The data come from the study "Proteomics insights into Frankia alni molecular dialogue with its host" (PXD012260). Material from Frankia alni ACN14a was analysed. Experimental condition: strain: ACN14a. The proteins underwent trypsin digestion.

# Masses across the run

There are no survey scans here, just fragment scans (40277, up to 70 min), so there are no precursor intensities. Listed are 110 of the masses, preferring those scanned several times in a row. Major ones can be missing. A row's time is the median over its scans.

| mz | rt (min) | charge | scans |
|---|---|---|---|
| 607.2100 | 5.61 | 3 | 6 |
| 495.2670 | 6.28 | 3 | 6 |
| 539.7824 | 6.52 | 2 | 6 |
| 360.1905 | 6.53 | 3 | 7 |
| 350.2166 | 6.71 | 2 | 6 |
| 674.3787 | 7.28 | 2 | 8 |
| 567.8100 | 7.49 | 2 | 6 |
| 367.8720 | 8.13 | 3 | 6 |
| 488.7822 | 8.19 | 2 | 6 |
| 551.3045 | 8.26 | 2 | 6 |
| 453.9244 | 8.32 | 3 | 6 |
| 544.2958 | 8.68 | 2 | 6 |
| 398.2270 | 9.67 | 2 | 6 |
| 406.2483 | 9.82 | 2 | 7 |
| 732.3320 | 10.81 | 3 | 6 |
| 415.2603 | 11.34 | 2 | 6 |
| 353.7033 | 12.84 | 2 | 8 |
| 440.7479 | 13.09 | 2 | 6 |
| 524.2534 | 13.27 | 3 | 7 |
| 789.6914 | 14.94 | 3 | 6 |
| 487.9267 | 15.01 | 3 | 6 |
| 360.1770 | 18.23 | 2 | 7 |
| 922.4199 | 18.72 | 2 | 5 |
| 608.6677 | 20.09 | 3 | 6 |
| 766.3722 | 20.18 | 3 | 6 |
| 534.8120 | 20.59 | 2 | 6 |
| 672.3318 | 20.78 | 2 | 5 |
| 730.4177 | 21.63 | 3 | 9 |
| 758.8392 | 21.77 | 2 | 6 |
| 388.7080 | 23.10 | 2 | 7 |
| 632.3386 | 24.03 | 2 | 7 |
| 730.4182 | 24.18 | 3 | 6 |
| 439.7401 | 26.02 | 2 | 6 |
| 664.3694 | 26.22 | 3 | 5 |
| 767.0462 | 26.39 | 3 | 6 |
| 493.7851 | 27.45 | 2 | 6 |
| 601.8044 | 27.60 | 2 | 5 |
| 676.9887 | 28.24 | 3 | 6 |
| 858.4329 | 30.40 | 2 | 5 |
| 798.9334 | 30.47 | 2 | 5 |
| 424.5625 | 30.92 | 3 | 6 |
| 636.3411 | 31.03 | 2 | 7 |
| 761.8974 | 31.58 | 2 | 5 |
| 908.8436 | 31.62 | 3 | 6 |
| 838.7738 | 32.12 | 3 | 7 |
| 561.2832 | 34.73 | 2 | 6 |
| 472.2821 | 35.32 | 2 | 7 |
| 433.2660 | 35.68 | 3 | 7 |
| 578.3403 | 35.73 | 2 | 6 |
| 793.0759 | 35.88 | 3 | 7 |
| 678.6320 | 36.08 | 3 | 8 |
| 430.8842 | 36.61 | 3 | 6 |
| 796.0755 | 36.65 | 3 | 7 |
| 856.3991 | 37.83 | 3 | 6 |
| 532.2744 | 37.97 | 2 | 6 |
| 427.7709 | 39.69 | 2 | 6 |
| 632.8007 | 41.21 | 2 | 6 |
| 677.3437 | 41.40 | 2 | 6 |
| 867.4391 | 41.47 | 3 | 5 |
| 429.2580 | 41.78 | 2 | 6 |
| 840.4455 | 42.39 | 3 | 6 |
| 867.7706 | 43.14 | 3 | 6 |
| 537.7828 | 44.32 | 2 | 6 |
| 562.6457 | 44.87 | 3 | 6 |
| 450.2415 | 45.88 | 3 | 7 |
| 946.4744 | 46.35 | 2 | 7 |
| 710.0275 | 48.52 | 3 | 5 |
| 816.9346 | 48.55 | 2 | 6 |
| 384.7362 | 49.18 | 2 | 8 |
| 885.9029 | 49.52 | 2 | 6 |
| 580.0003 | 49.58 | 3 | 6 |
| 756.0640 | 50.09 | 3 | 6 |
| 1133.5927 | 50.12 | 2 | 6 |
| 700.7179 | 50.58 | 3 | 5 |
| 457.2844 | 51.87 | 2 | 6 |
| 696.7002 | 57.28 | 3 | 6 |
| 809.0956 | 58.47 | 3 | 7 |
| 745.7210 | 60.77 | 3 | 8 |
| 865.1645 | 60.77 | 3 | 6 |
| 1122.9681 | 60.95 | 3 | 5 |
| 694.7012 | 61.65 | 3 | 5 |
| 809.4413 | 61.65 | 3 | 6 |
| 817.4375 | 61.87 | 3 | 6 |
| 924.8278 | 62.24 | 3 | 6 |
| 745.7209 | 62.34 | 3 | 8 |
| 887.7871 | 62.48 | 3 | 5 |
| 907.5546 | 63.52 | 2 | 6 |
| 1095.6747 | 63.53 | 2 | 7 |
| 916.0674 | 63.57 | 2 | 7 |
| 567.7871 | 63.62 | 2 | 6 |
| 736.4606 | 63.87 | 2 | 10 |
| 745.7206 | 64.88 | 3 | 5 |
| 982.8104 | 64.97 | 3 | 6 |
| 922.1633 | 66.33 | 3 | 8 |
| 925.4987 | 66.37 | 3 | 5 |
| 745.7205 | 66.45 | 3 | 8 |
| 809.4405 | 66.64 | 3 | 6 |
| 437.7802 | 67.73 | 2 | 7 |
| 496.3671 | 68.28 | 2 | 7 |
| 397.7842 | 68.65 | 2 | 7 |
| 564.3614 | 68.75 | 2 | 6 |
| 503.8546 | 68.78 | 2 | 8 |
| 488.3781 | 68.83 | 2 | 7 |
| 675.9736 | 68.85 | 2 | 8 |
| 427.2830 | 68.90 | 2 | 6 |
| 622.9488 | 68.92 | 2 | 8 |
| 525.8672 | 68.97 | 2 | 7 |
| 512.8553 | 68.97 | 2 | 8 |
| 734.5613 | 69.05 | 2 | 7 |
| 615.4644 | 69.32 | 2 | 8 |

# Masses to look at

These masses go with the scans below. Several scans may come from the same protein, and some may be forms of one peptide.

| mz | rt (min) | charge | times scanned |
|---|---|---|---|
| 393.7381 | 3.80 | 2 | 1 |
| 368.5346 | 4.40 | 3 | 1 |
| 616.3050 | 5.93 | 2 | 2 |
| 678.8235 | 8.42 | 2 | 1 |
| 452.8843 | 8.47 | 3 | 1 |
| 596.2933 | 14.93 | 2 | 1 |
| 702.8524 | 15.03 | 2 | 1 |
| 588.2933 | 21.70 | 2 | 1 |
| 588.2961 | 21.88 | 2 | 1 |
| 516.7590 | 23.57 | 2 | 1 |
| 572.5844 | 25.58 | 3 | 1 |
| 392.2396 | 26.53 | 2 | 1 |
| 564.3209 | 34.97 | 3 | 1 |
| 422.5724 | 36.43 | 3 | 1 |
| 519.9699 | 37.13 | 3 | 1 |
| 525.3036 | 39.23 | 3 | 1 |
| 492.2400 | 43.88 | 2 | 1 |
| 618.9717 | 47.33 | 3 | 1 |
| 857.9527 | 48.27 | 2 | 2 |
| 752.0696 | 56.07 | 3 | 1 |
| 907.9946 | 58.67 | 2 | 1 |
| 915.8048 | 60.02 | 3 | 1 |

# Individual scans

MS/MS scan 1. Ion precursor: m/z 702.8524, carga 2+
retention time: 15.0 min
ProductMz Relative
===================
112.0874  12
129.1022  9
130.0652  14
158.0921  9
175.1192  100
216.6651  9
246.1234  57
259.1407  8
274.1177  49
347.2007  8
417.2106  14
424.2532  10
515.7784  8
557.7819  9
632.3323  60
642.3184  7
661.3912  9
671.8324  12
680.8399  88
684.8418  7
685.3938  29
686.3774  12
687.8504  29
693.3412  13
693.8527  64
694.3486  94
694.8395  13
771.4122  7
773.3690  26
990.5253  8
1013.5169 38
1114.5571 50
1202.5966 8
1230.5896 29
Fragment annotation: -
Suggested sequence: no reliable match

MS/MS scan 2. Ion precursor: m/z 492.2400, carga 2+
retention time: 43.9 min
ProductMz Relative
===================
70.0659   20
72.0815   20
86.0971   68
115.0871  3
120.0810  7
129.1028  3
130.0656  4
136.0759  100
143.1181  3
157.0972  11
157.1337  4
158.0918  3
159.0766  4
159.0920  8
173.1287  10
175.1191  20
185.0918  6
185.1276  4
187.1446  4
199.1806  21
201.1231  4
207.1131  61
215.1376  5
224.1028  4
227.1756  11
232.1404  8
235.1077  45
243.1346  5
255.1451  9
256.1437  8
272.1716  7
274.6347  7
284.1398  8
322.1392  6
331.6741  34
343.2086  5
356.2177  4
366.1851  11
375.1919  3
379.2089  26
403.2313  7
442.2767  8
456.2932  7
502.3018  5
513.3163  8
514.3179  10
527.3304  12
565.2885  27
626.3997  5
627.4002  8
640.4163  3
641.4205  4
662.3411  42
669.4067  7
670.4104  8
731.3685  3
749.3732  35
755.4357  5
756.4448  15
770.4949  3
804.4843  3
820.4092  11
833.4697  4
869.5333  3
Fragment annotation: 175.1191 y1 +R | 232.1404 y2 +G | 379.2089 y3 +F | 565.2885 y4 +W | 662.3411 y5 +P | 331.6741 y5^2 | 749.3732 y6 +S | 375.1919 y6^2 | 820.4092 y7 +A | 235.1077 b2 +YA | 322.1392 b3 +S | 158.0918 y1-NH3 | 274.6347 y4-NH3^2 | 731.3685 y6-H2O | 366.1851 y6-H2O^2 | 207.1131 a2 | 157.0972 internal-SP-CO | 159.0766 internal-AS | 185.0918 internal-SP | 256.1437 internal-PW-CO | 284.1398 internal-PW | 70.0659 immonium P | 120.0810 immonium F | 136.0759 immonium Y | 159.0920 immonium W
Suggested sequence: YASPWFGR
P(correct): 0.99
Runners-up: none in contention
Source protein: N-acetylmuramoyl-L-alanine amidase domain-containing protein (FRAAL6784, Q0RAY3)
Probable co-eluting peptide: ILEIAAVPR, 2+, precursor 491.31. Ions: 227.1756 b2 | 272.1716 y2 | 356.2177 b3 | 442.2767 y4 | 513.3163 y5 | 626.3997 y6 | 755.4357 y7

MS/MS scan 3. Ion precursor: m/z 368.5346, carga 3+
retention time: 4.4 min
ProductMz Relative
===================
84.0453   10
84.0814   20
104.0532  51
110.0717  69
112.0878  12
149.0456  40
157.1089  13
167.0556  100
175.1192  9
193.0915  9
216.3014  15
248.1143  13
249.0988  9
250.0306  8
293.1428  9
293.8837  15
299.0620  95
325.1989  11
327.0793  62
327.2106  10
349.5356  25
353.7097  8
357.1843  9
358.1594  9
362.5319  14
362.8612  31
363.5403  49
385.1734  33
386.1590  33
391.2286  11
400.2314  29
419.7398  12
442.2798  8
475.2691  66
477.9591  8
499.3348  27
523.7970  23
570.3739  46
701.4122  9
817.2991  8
Fragment annotation: 499.3348 y4 | 570.3739 y5 +A | 701.4122 y6 +M | 419.7398 y7^2 +H | 248.1143 b2-H2O | 249.0988 b2-NH3 | 385.1734 b3-H2O | 386.1590 b3-NH3 | 193.0915 b3-H2O^2 | 362.5319 p-H2O^3 | 362.8612 p-NH3^3 | 84.0453 immonium Q-NH3 | 84.0814 immonium K-NH3 | 104.0532 immonium M | 110.0717 immonium H | 112.0878 immonium R-NH3
Suggested sequence: QHHMAVRPK
P(correct): 0.99
Runners-up: none in contention
Source protein: Amidohydrolase-related domain-containing protein (FRAAL4879, Q0RG69)

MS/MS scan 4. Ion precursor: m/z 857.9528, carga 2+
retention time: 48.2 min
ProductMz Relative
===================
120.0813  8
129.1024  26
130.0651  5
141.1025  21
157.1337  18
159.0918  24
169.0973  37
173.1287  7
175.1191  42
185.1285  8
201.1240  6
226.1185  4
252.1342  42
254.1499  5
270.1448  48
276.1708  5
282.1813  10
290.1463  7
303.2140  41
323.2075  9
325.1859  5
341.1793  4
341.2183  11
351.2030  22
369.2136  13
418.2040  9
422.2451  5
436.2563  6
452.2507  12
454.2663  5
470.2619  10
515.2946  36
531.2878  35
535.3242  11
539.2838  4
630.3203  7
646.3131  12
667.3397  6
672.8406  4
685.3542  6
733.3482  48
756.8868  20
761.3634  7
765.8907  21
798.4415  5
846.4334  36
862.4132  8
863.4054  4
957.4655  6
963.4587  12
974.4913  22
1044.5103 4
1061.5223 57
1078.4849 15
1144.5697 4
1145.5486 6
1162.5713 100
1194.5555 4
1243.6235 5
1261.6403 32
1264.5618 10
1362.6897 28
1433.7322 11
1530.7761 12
Fragment annotation: 175.1191 y1 +R | 290.1463 y2 +D | 418.2040 y3 +Q | 531.2878 y4 +L | 646.3131 y5 +D | 733.3482 y6 +S | 846.4334 y7 +I | 974.4913 y8 +Q | 1061.5223 y9 +S | 1162.5713 y10 +T | 1261.6403 y11 +V | 1362.6897 y12 +T | 1433.7322 y13 +A | 1530.7761 y14 +P | 765.8907 y14^2 | 185.1285 b2 +AL | 282.1813 b3 +P | 454.2663 b5 +AT | 957.4655 y8-NH3 | 1144.5697 y10-H2O | 1145.5486 y10-NH3 | 1243.6235 y11-H2O | 672.8406 y12-H2O^2 | 756.8868 y14-H2O^2 | 436.2563 b5-H2O | 535.3242 b6-H2O | 157.1337 a2 | 141.1025 internal-PA-CO | 169.0973 internal-PA | 173.1287 internal-TV-CO | 201.1240 internal-TV | 252.1342 internal-PAT-H2O | 270.1448 internal-PAT | 369.2136 internal-PATV | 470.2619 internal-PATVT
Suggested sequence: ALPATVTSQISDLQDR
P(correct): 0.99
Runners-up: none in contention
Source protein: Uncharacterized protein (FRAAL0955, Q0RS44)

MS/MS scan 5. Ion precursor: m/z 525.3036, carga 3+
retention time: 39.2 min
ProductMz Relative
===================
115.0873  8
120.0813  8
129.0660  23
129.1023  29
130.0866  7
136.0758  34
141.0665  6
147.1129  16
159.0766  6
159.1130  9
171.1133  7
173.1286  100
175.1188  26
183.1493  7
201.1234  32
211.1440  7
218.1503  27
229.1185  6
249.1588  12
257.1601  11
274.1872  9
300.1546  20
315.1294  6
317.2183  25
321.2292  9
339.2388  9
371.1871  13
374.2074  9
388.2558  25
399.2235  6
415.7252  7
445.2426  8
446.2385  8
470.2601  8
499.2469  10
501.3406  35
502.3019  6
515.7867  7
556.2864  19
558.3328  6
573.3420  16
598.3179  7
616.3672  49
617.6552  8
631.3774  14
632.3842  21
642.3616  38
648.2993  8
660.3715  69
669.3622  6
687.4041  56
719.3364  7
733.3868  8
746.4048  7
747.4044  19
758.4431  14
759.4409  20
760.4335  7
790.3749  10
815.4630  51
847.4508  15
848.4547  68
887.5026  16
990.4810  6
Fragment annotation: 147.1129 y1 +K | 218.1503 y2 +A | 317.2183 y3 +V | 159.1130 y3^2 | 388.2558 y4 +A | 501.3406 y5 +L | 616.3672 y6 +D | 687.4041 y7 +A | 758.4431 y8 +A | 815.4630 y9 +G | 339.2388 b3 +KPI | 502.3019 b4 +Y | 573.3420 b5 +A | 660.3715 b6 +S | 759.4409 b7 +V | 887.5026 b9 +GA | 129.1023 y1-H2O | 130.0866 y1-NH3 | 201.1234 y2-NH3 | 321.2292 b3-H2O | 642.3616 b6-H2O | 129.0660 internal-GA | 141.0665 internal-AS-H2O | 159.0766 internal-AS | 171.1133 internal-AV | 183.1493 internal-PI-CO | 211.1440 internal-PI | 229.1185 internal-DL | 300.1546 internal-ADL | 315.1294 internal-GAAD | 374.2074 internal-PIY | 399.2235 internal-DLAV | 445.2426 internal-PIYA | 136.0758 immonium Y
Suggested sequence: KPIYASVGAADLAVAK
P(correct): 0.99
Runners-up: none in contention
Source protein: Uncharacterized protein (FRAAL0955, Q0RS44)

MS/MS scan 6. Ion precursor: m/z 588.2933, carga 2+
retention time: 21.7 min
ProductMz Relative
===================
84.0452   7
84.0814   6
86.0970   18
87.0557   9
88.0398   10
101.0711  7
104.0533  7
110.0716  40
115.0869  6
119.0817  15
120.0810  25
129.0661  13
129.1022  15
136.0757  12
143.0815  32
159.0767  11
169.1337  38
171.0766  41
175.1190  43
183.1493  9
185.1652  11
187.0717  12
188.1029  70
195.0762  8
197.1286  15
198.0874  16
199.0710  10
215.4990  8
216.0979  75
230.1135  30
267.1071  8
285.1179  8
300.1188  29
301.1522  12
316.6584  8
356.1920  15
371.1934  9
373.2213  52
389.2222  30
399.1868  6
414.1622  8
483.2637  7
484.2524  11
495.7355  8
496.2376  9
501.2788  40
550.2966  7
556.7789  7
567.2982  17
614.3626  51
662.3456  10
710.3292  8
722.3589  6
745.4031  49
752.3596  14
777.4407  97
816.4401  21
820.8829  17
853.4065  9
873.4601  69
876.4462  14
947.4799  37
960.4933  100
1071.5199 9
Fragment annotation: 175.1190 y1 +R | 373.2213 y3 +PT | 501.2788 y4 +Q | 614.3626 y5 +I | 745.4031 y6 +M | 816.4401 y7 +A | 873.4601 y8 +G | 960.4933 y9 +S | 216.0979 b2 +NT | 356.1920 y3-NH3 | 483.2637 y4-H2O | 484.2524 y4-NH3 | 198.0874 b2-H2O | 199.0710 b2-NH3 | 285.1179 b3-H2O | 414.1622 b5-NH3 | 87.0557 a1 | 188.1029 a2 | 129.0661 internal-GA | 84.0452 immonium Q-NH3 | 86.0970 immonium L/I | 101.0711 immonium Q | 104.0533 immonium M
Suggested sequence: NTSGAMIQPTR
P(correct): 0.99
Runners-up: none in contention
Source protein: N-acetylmuramoyl-L-alanine amidase domain-containing protein (FRAAL6784, Q0RAY3)
Probable co-eluting peptide: TQAVDTSGEIR, 2+, precursor 588.80. Ions: 230.1135 b2 | 301.1522 b3 | 662.3456 y6 | 876.4462 y8 | 947.4799 y9

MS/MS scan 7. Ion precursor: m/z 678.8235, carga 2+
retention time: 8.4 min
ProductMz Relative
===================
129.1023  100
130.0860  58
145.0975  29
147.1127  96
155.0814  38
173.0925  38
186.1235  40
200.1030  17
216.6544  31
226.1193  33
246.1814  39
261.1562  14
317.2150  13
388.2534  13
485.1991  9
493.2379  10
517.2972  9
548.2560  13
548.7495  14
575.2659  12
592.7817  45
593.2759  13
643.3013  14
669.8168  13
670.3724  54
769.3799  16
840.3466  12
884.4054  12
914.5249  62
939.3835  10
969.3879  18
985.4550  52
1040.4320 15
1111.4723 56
Fragment annotation: 147.1127 y1 +K | 246.1814 y2 +V | 317.2150 y3 +A | 388.2534 y4 +A | 517.2972 y5 +E | 769.3799 y7 +HD | 884.4054 y8 +D | 985.4550 y9 +T | 493.2379 y9^2 | 592.7817 y11^2 +AQ | 643.3013 y12^2 +T | 173.0925 b2 +AT | 840.3466 b8 | 969.3879 b9 +E | 485.1991 b9^2 | 1040.4320 b10 +A | 1111.4723 b11 +A | 129.1023 y1-H2O | 130.0860 y1-NH3 | 548.2560 y10-H2O^2 | 548.7495 y10-NH3^2 | 155.0814 b2-H2O | 226.1193 b3-H2O | 145.0975 a2 | 669.8168 p-H2O^2 | 200.1030 internal-AQ
Suggested sequence: ATAQTDHDEAAVK
P(correct): 0.99
Runners-up: none in contention
Source protein: Uncharacterized protein (FRAAL0955, Q0RS44)

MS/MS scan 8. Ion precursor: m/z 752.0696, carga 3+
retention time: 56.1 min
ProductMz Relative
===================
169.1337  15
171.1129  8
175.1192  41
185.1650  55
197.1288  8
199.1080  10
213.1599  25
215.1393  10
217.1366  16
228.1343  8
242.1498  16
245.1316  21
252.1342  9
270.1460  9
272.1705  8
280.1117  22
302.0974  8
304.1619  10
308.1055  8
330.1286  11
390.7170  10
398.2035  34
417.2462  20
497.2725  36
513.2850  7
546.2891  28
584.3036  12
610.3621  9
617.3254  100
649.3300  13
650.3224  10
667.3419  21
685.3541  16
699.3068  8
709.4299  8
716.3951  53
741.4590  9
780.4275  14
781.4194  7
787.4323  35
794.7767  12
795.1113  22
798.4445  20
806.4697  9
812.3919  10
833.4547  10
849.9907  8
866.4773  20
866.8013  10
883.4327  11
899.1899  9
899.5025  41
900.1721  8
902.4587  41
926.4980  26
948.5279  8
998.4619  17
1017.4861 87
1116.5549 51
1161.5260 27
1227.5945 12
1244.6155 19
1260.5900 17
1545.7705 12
Fragment annotation: 175.1192 y1 +R | 304.1619 y2 +E | 417.2462 y3 +L | 546.2891 y4 +E | 617.3254 y5 +A | 716.3951 y6 +V | 787.4323 y7 +A | 902.4587 y8 +D | 1017.4861 y9 +D | 1116.5549 y10 +V | 1244.6155 y11 +Q | 1545.7705 y14 +STL | 213.1599 b2 +LV | 610.3621 b6 | 709.4299 b7 +V | 1227.5945 y11-NH3 | 185.1650 a2 | 169.1337 internal-VP-CO | 171.1129 internal-AV | 197.1288 internal-VP | 199.1080 internal-PT | 215.1393 internal-TL | 228.1343 internal-QV | 242.1498 internal-LQ | 252.1342 internal-PTA-H2O | 270.1460 internal-PTA | 302.0974 internal-DDA | 330.1286 internal-VDD | 398.2035 internal-PTAQ | 497.2725 internal-PTAQV | 584.3036 internal-PTAQVS
Suggested sequence: LVPTAQVSTLQVDDAVAELER
P(correct): 0.99
Runners-up: none in contention
Source protein: Amidohydrolase-related domain-containing protein (FRAAL4879, Q0RG69)
Probable co-eluting peptide: LMVYDALEMTYR, 2+, precursor 752.86. Ions: 245.1316 b2 | 883.4327 y7 | 998.4619 y8 | 1161.5260 y9 | 1260.5900 y10

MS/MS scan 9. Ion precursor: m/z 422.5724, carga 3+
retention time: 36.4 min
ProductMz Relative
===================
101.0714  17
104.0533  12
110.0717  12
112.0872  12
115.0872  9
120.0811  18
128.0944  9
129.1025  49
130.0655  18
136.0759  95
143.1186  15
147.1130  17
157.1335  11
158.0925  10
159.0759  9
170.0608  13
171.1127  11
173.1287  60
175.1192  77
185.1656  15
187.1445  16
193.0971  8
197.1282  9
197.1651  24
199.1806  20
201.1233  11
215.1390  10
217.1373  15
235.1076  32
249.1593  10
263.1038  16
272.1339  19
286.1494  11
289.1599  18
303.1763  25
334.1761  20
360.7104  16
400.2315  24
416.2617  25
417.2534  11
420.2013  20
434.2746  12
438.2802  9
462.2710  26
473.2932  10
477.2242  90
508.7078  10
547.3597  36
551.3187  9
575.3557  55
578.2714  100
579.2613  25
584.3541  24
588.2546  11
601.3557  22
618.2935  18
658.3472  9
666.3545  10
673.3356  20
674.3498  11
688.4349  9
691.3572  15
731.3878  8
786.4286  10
Fragment annotation: 175.1192 y1 +R | 289.1599 y2 +N | 420.2013 y3 +M | 477.2242 y4 +G | 578.2714 y5 +T | 691.3572 y6 +L | 462.2710 b4 | 575.3557 b5 +I | 688.4349 b6 +L | 158.0925 y1-NH3 | 272.1339 y2-NH3 | 786.4286 y7-H2O | 434.2746 a4 | 547.3597 a5 | 143.1186 internal-IG-CO | 159.0759 internal-TG | 171.1127 internal-IG | 187.1445 internal-LT-CO | 197.1282 internal-LT-H2O | 215.1390 internal-LT | 334.1761 internal-IGY | 104.0533 immonium M | 112.0872 immonium R-NH3 | 136.0759 immonium Y
Suggested sequence: KIGYILTGMNR
P(correct): 0.99
Runners-up: none in contention
Source protein: N-acetylmuramoyl-L-alanine amidase domain-containing protein (FRAAL6784, Q0RAY3)

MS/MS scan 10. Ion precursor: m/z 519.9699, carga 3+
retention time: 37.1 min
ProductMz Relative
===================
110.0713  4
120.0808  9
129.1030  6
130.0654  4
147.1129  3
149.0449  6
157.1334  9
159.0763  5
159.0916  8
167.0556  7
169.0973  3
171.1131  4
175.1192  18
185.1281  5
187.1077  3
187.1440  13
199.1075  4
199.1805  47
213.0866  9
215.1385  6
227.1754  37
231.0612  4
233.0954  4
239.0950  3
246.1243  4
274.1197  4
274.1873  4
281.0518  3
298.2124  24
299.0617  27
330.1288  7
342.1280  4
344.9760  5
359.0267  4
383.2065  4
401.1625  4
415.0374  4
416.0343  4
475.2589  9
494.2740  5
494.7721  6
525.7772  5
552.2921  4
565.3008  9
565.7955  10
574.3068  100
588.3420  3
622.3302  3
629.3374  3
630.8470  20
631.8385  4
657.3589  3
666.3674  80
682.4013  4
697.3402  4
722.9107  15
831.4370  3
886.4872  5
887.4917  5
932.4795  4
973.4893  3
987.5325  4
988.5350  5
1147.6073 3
Fragment annotation: 175.1192 y1 +R | 475.2589 y8^2 | 525.7772 y9^2 +T | 1147.6073 y10 +P | 574.3068 y10^2 | 630.8470 y11^2 +L | 666.3674 y12^2 +A | 722.9107 y13^2 +L | 227.1754 b2 +LL | 298.2124 b3 +A | 629.3374 y5-NH3 | 831.4370 y7-NH3 | 932.4795 y8-NH3 | 565.3008 y10-H2O^2 | 565.7955 y10-NH3^2 | 622.3302 y11-NH3^2 | 657.3589 y12-H2O^2 | 199.1805 a2 | 157.1334 internal-LA-CO | 171.1131 internal-PT-CO | 185.1281 internal-LA | 199.1075 internal-PT
Suggested sequence: LLALPTTTTSEVRR
P(correct): 0.99
Runners-up: none in contention
Source protein: Uncharacterized protein (FRAAL0955, Q0RS44)

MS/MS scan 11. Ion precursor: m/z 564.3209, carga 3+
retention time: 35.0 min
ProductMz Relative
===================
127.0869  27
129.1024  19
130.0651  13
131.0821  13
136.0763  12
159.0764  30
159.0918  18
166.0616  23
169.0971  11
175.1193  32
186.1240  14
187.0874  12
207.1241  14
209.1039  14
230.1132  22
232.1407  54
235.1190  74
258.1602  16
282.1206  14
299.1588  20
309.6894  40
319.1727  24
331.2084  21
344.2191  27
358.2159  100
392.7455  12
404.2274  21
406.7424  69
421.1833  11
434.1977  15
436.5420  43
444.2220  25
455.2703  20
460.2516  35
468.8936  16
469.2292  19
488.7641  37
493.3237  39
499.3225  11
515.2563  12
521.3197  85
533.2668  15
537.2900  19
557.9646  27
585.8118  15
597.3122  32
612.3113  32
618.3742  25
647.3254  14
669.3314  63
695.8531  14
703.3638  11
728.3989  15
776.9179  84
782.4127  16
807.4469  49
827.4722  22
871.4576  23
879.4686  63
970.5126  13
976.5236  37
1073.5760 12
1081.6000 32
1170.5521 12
Fragment annotation: 175.1193 y1 +R | 232.1407 y2 +G | 444.2220 y4 +PD | 515.2563 y5 +A | 612.3113 y6 +P | 669.3314 y7 +G | 782.4127 y8 +I | 879.4686 y9 +P | 976.5236 y10 +P | 488.7641 y10^2 | 1073.5760 y11 +P | 537.2900 y11^2 | 585.8118 y12^2 +P | 521.3197 b5 | 618.3742 b6 +P | 309.6894 b6^2 | 358.2159 b7^2 +P | 406.7424 b8^2 +P | 455.2703 b9^2 +P | 493.3237 a5 | 169.0971 internal-PA
Suggested sequence: ARPPVPPPPIGPAPDGR
P(correct): 0.90
Runners-up: none in contention
Source protein: 7,8-dihydroneopterin aldolase (folB, Q0RB56)
Probable co-eluting peptide: TGAVSGHPLPAGLVDGSR, 3+, precursor 564.30. Ions: 159.0764 b2 | 230.1132 b3 | 319.1727 y3 | 434.1977 y4 | 533.2668 y5 | 871.4576 y9 | 1081.6000 y11

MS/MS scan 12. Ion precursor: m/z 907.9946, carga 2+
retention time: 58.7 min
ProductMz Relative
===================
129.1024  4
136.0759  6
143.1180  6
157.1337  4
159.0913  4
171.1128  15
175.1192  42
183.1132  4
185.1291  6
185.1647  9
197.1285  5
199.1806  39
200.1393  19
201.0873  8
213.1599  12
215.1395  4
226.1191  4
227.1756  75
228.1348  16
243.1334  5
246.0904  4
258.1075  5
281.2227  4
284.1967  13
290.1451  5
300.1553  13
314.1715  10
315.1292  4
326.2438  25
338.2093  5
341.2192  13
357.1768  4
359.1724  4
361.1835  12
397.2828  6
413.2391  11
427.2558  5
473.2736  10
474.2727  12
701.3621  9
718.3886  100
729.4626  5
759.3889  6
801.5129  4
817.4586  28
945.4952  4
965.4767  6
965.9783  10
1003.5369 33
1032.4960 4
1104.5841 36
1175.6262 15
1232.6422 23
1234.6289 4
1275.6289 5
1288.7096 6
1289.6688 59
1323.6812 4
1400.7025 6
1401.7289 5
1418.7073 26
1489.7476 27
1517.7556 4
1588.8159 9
Fragment annotation: 175.1192 y1 +R | 290.1451 y2 +D | 361.1835 y3 +A | 474.2727 y4 +L | 718.3886 y6 +PF | 817.4586 y7 +V | 1003.5369 y8 +W | 1104.5841 y9 +T | 1175.6262 y10 +A | 1232.6422 y11 +G | 1289.6688 y12 +G | 1418.7073 y13 +E | 1489.7476 y14 +A | 1588.8159 y15 +V | 227.1756 b2 +IL | 326.2438 b3 +V | 397.2828 b4 +A | 701.3621 y6-NH3 | 1400.7025 y13-H2O | 199.1806 a2 | 143.1180 internal-VA-CO | 157.1337 internal-LA-CO | 171.1128 internal-VA | 185.1291 internal-LA | 185.1647 internal-LV-CO | 197.1285 internal-VP | 201.0873 internal-AE | 213.1599 internal-LV | 258.1075 internal-AEG | 284.1967 internal-LVA | 300.1553 internal-VAE | 315.1292 internal-AEGG | 357.1768 internal-VAEG | 359.1724 internal-ATW | 413.2391 internal-LVAE | 159.0913 immonium W
Suggested sequence: ILVAEGGATWVPFLADR
P(correct): 0.99
Runners-up: none in contention
Source protein: Amidohydrolase-related domain-containing protein (FRAAL4879, Q0RG69)

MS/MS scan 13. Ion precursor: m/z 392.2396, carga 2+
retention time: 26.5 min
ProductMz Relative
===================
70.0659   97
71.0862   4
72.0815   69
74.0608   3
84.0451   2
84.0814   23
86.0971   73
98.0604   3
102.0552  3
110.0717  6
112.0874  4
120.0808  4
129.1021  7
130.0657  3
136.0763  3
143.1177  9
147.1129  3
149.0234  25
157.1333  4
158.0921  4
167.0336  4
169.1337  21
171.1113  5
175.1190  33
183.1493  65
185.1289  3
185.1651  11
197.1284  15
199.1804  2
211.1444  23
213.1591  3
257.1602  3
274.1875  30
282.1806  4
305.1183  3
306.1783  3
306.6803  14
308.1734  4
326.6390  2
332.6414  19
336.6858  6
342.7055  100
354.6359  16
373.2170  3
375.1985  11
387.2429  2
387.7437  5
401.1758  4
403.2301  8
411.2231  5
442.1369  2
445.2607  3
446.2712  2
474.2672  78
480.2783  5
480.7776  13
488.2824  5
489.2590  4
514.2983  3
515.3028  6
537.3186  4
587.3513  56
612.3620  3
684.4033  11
Fragment annotation: 175.1190 y1 +R | 274.1875 y2 +V | 403.2301 y3 +E | 474.2672 y4 +A | 587.3513 y5 +L | 684.4033 y6 +P | 342.7055 y6^2 | 197.1284 b2 +VP | 158.0921 y1-NH3 | 257.1602 y2-NH3 | 169.1337 a2 | 157.1333 internal-LA-CO | 183.1493 internal-PL-CO | 185.1289 internal-LA | 211.1444 internal-PL | 282.1806 internal-PLA | 411.2231 internal-PLAE | 70.0659 immonium P | 72.0815 immonium V | 84.0451 immonium E-H2O | 86.0971 immonium L/I | 102.0552 immonium E | 112.0874 immonium R-NH3
Suggested sequence: VPLAEVR
P(correct): 0.99
Runners-up: none in contention
Source protein: Uncharacterized protein (FRAAL0955, Q0RS44)

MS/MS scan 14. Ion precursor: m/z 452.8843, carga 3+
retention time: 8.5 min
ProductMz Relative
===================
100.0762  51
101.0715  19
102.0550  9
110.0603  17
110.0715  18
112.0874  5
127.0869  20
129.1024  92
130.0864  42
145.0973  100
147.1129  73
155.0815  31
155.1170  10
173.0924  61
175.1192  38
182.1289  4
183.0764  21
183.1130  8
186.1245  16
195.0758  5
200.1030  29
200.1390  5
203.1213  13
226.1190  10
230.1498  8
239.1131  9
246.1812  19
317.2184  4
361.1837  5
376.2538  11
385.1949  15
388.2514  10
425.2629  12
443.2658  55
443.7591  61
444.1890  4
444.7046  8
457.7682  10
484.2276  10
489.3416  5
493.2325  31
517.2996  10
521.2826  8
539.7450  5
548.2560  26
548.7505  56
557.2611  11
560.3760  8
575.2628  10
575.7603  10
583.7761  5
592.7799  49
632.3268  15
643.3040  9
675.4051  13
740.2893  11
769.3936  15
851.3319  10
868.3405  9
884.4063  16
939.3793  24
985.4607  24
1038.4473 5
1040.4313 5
The same neutral mass as scan 7, in a different charge state and at about the same time. The peaks in common include that scan's y4, y5, y7, y8, y9, y9^2, y11^2 and y12^2.
Fragment annotation: 147.1129 y1 +K | 246.1812 y2 +V | 317.2184 y3 +A | 388.2514 y4 +A | 517.2996 y5 +E | 632.3268 y6 +D | 769.3936 y7 +H | 385.1949 y7^2 | 884.4063 y8 +D | 985.4607 y9 +T | 493.2325 y9^2 | 557.2611 y10^2 +Q | 592.7799 y11^2 +A | 643.3040 y12^2 +T | 173.0924 b2 +AT | 1040.4313 b10 | 129.1024 y1-H2O | 130.0864 y1-NH3 | 484.2276 y9-H2O^2 | 548.2560 y10-H2O^2 | 548.7505 y10-NH3^2 | 583.7761 y11-H2O^2 | 155.0815 b2-H2O | 226.1190 b3-H2O | 145.0973 a2 | 200.1030 internal-AQ | 101.0715 immonium Q | 102.0550 immonium E | 110.0715 immonium H
Suggested sequence: ATAQTDHDEAAVK
P(correct): 0.99
Runners-up: none in contention
Source protein: Uncharacterized protein (FRAAL0955, Q0RS44)

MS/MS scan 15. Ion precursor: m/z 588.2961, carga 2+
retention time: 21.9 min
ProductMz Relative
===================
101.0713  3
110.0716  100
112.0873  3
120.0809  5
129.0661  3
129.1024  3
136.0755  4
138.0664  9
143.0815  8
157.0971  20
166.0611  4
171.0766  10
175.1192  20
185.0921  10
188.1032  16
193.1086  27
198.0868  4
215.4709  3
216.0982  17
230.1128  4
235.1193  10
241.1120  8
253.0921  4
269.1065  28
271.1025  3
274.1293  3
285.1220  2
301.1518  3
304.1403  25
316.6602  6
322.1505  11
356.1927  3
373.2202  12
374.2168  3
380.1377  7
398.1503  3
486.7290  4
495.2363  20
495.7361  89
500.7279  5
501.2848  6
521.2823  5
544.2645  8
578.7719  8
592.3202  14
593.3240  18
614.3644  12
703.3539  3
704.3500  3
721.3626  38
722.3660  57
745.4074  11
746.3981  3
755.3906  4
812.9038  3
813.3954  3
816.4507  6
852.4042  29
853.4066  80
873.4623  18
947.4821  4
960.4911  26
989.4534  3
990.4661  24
Same precursor as scan 6 and at about the same time. Shared peaks include that scan's y1, y3, y4, y5, y6, y7, y8 and y9.
Fragment annotation: 175.1192 y1 +R | 373.2202 y3 +PT | 501.2848 y4 +Q | 614.3644 y5 +I | 745.4074 y6 +M | 816.4507 y7 +A | 873.4623 y8 +G | 960.4911 y9 +S | 216.0982 b2 +NT | 356.1927 y3-NH3 | 198.0868 b2-H2O | 285.1220 b3-H2O | 188.1032 a2 | 101.0713 immonium Q | 112.0873 immonium R-NH3
Suggested sequence: NTSGAMIQPTR
P(correct): 0.99
Runners-up: none in contention
Source protein: N-acetylmuramoyl-L-alanine amidase domain-containing protein (FRAAL6784, Q0RAY3)
Probable co-eluting peptide: SPHMEAFQAR, 2+, precursor 587.28. Ions: 185.0921 b2 | 322.1505 b3 | 374.2168 y3 | 521.2823 y4 | 592.3202 y5 | 721.3626 y6 | 852.4042 y7

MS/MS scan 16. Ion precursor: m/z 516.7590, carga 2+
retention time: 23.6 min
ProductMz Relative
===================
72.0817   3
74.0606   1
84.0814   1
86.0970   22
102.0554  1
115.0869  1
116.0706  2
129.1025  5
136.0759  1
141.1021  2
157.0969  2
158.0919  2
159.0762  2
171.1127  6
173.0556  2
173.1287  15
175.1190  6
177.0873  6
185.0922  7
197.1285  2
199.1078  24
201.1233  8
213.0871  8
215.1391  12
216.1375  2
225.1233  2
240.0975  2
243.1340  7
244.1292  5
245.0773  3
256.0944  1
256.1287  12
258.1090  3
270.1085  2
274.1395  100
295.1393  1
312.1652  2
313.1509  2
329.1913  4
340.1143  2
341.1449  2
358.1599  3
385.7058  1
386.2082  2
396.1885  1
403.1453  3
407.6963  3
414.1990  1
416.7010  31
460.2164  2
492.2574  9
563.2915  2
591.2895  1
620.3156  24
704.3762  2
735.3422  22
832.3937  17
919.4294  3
Fragment annotation: 175.1190 y1 +R | 329.1913 y3 +GP | 492.2574 y4 +Y | 563.2915 y5 +A | 620.3156 y6 +G | 735.3422 y7 +D | 832.3937 y8 +P | 416.7010 y8^2 | 919.4294 y9 +S | 460.2164 y9^2 | 201.1233 b2 +IS | 158.0919 y1-NH3 | 312.1652 y3-NH3 | 407.6963 y8-H2O^2 | 173.1287 a2 | 157.0969 internal-SP-CO | 173.0556 internal-DG | 185.0922 internal-SP | 213.0871 internal-PD | 270.1085 internal-PDG | 341.1449 internal-PDGA | 86.0970 immonium L/I | 136.0759 immonium Y
Suggested sequence: ISPDGAYGPR
P(correct): 0.99
Runners-up: none in contention
Source protein: N-acetylmuramoyl-L-alanine amidase domain-containing protein (FRAAL6784, Q0RAY3)

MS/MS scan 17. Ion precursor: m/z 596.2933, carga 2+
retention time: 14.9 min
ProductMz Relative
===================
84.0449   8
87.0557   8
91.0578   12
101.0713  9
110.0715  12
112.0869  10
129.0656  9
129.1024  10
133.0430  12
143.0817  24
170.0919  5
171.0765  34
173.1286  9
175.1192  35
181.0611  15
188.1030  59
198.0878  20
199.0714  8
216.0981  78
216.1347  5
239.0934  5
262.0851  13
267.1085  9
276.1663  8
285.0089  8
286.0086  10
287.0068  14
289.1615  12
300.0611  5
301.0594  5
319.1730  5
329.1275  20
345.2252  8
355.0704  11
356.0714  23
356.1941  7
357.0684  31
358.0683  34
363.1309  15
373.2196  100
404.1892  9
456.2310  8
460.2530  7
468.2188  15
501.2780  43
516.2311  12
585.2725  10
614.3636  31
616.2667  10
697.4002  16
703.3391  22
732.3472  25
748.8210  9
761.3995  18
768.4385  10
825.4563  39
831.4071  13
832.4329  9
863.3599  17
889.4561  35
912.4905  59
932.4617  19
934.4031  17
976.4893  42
Against scan 15, the neutral mass is about 15.99 Da heavier. Recurring here: that scan's b2, y1, y3, y4 and y5. Shifted by that mass: scan 15's y6 to 761.3995, y7 to 832.4329, y8 to 889.4561, y9 to 976.4893.
Fragment annotation: 175.1192 y1 +R | 276.1663 y2 +T | 373.2196 y3 +P | 501.2780 y4 +Q | 614.3636 y5 +I | 761.3995 y6 +M(+15.99) | 832.4329 y7 +A | 889.4561 y8 +G | 976.4893 y9 +S | 216.0981 b2 +NT | 356.1941 y3-NH3 | 697.4002 y6-CH4SO | 768.4385 y7-CH4SO | 825.4563 y8-CH4SO | 912.4905 y9-CH4SO | 198.0878 b2-H2O | 199.0714 b2-NH3 | 87.0557 a1 | 188.1030 a2 | 129.0656 internal-GA | 84.0449 immonium Q-NH3 | 101.0713 immonium Q | 112.0869 immonium R-NH3
Suggested sequence: NTSGAM(+15.99)IQPTR
P(correct): 0.99
Runners-up: none in contention
Source protein: N-acetylmuramoyl-L-alanine amidase domain-containing protein (FRAAL6784, Q0RAY3)
Probable co-eluting peptide: NM(+15.99)TVFEHSGR, 2+, precursor 597.27. Ions: 262.0851 b2 | 319.1730 y3 | 363.1309 b3 | 456.2310 y4 | 585.2725 y5 | 732.3472 y6 | 831.4071 y7 | 932.4617 y8

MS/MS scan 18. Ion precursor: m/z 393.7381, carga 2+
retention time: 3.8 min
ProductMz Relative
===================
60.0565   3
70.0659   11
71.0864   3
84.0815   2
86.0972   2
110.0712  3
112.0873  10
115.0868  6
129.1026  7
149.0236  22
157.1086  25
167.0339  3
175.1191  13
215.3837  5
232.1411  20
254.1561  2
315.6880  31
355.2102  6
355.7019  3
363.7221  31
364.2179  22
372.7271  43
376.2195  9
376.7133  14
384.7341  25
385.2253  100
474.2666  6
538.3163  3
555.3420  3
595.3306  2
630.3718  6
Fragment annotation: -
Suggested sequence: unassigned

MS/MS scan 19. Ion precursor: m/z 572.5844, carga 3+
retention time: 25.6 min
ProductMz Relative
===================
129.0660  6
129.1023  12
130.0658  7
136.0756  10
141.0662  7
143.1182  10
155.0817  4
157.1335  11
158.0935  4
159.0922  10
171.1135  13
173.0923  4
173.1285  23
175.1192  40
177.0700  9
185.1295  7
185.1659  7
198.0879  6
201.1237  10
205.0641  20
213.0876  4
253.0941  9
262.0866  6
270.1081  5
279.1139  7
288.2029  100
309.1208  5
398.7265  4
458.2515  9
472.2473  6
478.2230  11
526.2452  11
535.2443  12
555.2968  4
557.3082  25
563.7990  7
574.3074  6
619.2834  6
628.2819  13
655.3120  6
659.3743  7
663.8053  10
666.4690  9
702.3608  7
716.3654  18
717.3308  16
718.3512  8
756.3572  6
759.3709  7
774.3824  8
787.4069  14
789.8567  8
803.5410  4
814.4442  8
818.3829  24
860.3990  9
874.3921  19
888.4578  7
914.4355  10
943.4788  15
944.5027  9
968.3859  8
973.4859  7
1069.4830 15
Fragment annotation: 175.1192 y1 +R | 288.2029 y2 +L | 557.3082 y5 +PGD | 717.3308 y6 +C(+57.02) | 818.3829 y7 +T | 478.2230 y8^2 +H | 1069.4830 y10 +GG | 535.2443 y10^2 | 628.2819 y11^2 +W | 663.8053 y12^2 +A | 205.0641 b2 +M(+15.99)G | 262.0866 b3 +G | 158.0935 y1-NH3 | 526.2452 y10-H2O^2 | 619.2834 y11-H2O^2 | 141.0662 b2-CH4SO | 198.0879 b3-CH4SO | 177.0700 a2 | 155.0817 internal-PG | 270.1081 internal-PGD | 159.0922 immonium W
Suggested sequence: M(+15.99)GGQAWGGHTC(+57.02)PGDLR
P(correct): 0.99
Runners-up: none in contention
Source protein: N-acetylmuramoyl-L-alanine amidase domain-containing protein (FRAAL6784, Q0RAY3)

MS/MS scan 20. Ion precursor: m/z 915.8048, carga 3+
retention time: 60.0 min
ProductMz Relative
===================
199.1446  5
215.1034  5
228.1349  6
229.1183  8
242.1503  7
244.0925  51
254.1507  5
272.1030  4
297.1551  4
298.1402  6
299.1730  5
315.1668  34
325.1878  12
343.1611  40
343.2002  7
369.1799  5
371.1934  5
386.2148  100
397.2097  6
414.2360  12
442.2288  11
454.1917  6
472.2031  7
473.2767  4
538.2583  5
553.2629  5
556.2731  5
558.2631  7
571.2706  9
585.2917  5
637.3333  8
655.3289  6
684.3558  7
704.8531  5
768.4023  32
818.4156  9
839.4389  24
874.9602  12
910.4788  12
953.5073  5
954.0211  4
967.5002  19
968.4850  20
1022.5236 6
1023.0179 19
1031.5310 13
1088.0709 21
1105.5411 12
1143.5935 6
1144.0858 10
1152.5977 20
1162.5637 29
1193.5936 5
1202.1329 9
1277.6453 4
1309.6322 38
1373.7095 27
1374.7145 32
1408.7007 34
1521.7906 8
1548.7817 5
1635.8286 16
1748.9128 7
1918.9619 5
Fragment annotation: 386.2148 y3 +PNR | 558.2631 y5 +GD | 768.4023 y7 +PI | 839.4389 y8 +A | 968.4850 y9 +E | 1105.5411 y10 +H | 1162.5637 y11 +G | 1309.6322 y12 +F | 1408.7007 y13 +V | 704.8531 y13^2 | 1521.7906 y14 +I | 1635.8286 y15 +N | 818.4156 y15^2 | 1748.9128 y16 +L | 874.9602 y16^2 | 910.4788 y17^2 +A | 967.5002 y18^2 +N | 1031.5310 y19^2 +Q | 1088.0709 y20^2 +L | 1152.5977 y21^2 +E | 1202.1329 y22^2 +V | 244.0925 b3 +GAD | 343.1611 b4 +V | 442.2288 b5 +V | 571.2706 b6 +E | 684.3558 b7 +L | 1022.5236 y19-H2O^2 | 1023.0179 y19-NH3^2 | 1143.5935 y21-H2O^2 | 1144.0858 y21-NH3^2 | 1277.6453 b25-NH3^2 | 315.1668 a4 | 414.2360 a5 | 199.1446 internal-VV | 215.1034 internal-DV | 228.1349 internal-LN | 229.1183 internal-VE | 242.1503 internal-LQ | 298.1402 internal-EAP | 299.1730 internal-NAL | 371.1934 internal-ELQ
Suggested sequence: GADVVELQNALNIVFGHEAPIGDPNR
P(correct): 0.99
Runners-up: none in contention
Source protein: N-acetylmuramoyl-L-alanine amidase domain-containing protein (FRAAL6784, Q0RAY3)

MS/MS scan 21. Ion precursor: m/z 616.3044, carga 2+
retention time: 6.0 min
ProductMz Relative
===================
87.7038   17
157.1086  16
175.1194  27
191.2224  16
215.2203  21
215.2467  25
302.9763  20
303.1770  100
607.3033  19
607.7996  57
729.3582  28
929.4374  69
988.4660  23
Fragment annotation: 175.1194 y1 +R | 303.1770 y2 +Q | 988.4660 y9 | 729.3582 b7 | 929.4374 b9 +AE | 157.1086 y1-H2O | 607.3033 p-H2O^2 | 607.7996 p-NH3^2
Suggested sequence: RSPSTAEAEQR
P(correct): 0.90
Runners-up: none in contention
Source protein: Uncharacterized protein (FRAAL0955, Q0RS44)

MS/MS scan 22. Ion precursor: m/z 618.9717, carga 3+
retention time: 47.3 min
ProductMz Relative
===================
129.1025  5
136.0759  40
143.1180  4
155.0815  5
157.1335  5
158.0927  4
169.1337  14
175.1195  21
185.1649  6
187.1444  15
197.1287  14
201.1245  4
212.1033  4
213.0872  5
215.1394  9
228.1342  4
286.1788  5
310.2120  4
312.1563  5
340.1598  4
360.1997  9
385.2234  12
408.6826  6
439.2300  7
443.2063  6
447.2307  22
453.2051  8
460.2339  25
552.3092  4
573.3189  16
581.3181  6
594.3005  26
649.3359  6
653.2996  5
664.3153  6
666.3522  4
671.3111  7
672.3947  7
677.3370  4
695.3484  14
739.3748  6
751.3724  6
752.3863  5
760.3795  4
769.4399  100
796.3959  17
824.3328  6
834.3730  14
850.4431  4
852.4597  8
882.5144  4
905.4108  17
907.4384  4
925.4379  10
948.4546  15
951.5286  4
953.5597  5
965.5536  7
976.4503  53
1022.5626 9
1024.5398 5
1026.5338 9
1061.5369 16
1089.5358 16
Fragment annotation: 175.1195 y1 +R | 360.1997 y3 +GQ | 447.2307 y4 +S | 594.3005 y5 +F | 695.3484 y6 +T | 796.3959 y7 +T | 925.4379 y8 +E | 155.0815 b2 +GP | 212.1033 b3 +G | 340.1598 b5 +GA | 439.2300 b6 +V | 552.3092 b7 +L | 666.3522 b8 +N | 158.0927 y1-NH3 | 677.3370 y6-H2O | 649.3359 b8-NH3 | 228.1342 internal-GAV | 136.0759 immonium Y
Suggested sequence: GPGGAVLNYTETTFSGQR
P(correct): 0.99
Runners-up: none in contention
Source protein: Amidohydrolase-related domain-containing protein (FRAAL4879, Q0RG69)

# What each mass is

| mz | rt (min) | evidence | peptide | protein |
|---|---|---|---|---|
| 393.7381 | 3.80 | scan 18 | unknown | - |
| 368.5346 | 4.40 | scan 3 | QHHMAVRPK | Amidohydrolase-related domain-containing protein (Q0RG69) |
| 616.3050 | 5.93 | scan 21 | RSPSTAEAEQR | Uncharacterized protein (Q0RS44) |
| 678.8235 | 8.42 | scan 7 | ATAQTDHDEAAVK | Uncharacterized protein (Q0RS44) |
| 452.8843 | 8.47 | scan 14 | ATAQTDHDEAAVK | Uncharacterized protein (Q0RS44) |
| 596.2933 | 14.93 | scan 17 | NTSGAM(+15.99)IQPTR | N-acetylmuramoyl-L-alanine amidase domain-containing protein (Q0RAY3) |
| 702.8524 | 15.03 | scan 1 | unknown | - |
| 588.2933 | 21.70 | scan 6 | NTSGAMIQPTR | N-acetylmuramoyl-L-alanine amidase domain-containing protein (Q0RAY3) |
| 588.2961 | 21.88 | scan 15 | NTSGAMIQPTR | N-acetylmuramoyl-L-alanine amidase domain-containing protein (Q0RAY3) |
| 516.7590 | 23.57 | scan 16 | ISPDGAYGPR | N-acetylmuramoyl-L-alanine amidase domain-containing protein (Q0RAY3) |
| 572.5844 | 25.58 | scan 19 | M(+15.99)GGQAWGGHTC(+57.02)PGDLR | N-acetylmuramoyl-L-alanine amidase domain-containing protein (Q0RAY3) |
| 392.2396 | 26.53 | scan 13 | VPLAEVR | Uncharacterized protein (Q0RS44) |
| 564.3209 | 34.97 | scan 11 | ARPPVPPPPIGPAPDGR | folB |
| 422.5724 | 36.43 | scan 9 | KIGYILTGMNR | N-acetylmuramoyl-L-alanine amidase domain-containing protein (Q0RAY3) |
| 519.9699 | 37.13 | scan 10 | LLALPTTTTSEVRR | Uncharacterized protein (Q0RS44) |
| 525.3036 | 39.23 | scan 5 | KPIYASVGAADLAVAK | Uncharacterized protein (Q0RS44) |
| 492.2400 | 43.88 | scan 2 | YASPWFGR | N-acetylmuramoyl-L-alanine amidase domain-containing protein (Q0RAY3) |
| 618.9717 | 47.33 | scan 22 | GPGGAVLNYTETTFSGQR | Amidohydrolase-related domain-containing protein (Q0RG69) |
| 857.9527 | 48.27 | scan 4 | ALPATVTSQISDLQDR | Uncharacterized protein (Q0RS44) |
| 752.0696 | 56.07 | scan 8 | LVPTAQVSTLQVDDAVAELER | Amidohydrolase-related domain-containing protein (Q0RG69) |
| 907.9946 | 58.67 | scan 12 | ILVAEGGATWVPFLADR | Amidohydrolase-related domain-containing protein (Q0RG69) |
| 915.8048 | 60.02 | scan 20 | GADVVELQNALNIVFGHEAPIGDPNR | N-acetylmuramoyl-L-alanine amidase domain-containing protein (Q0RAY3) |

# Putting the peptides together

- Scans 2, 6, 9, 15, 16, 17, 19 and 20: 6 peptides of N-acetylmuramoyl-L-alanine amidase domain-containing protein (FRAAL6784, Q0RAY3). These scans cover residues 24-34, 142-157, 195-230, 241-248 and 262-272 of its 274 residues.
- Scans 3, 8, 12 and 22: 4 peptides of Amidohydrolase-related domain-containing protein (FRAAL4879, Q0RG69). These scans cover residues 140-160, 223-240, 259-275 and 282-290 of its 381 residues.
- Scans 4, 5, 7, 10, 13, 14 and 21: 6 peptides of Uncharacterized protein (FRAAL0955, Q0RS44). These scans cover residues 26-38, 43-79, 104-119 and 140-150 of its 183 residues.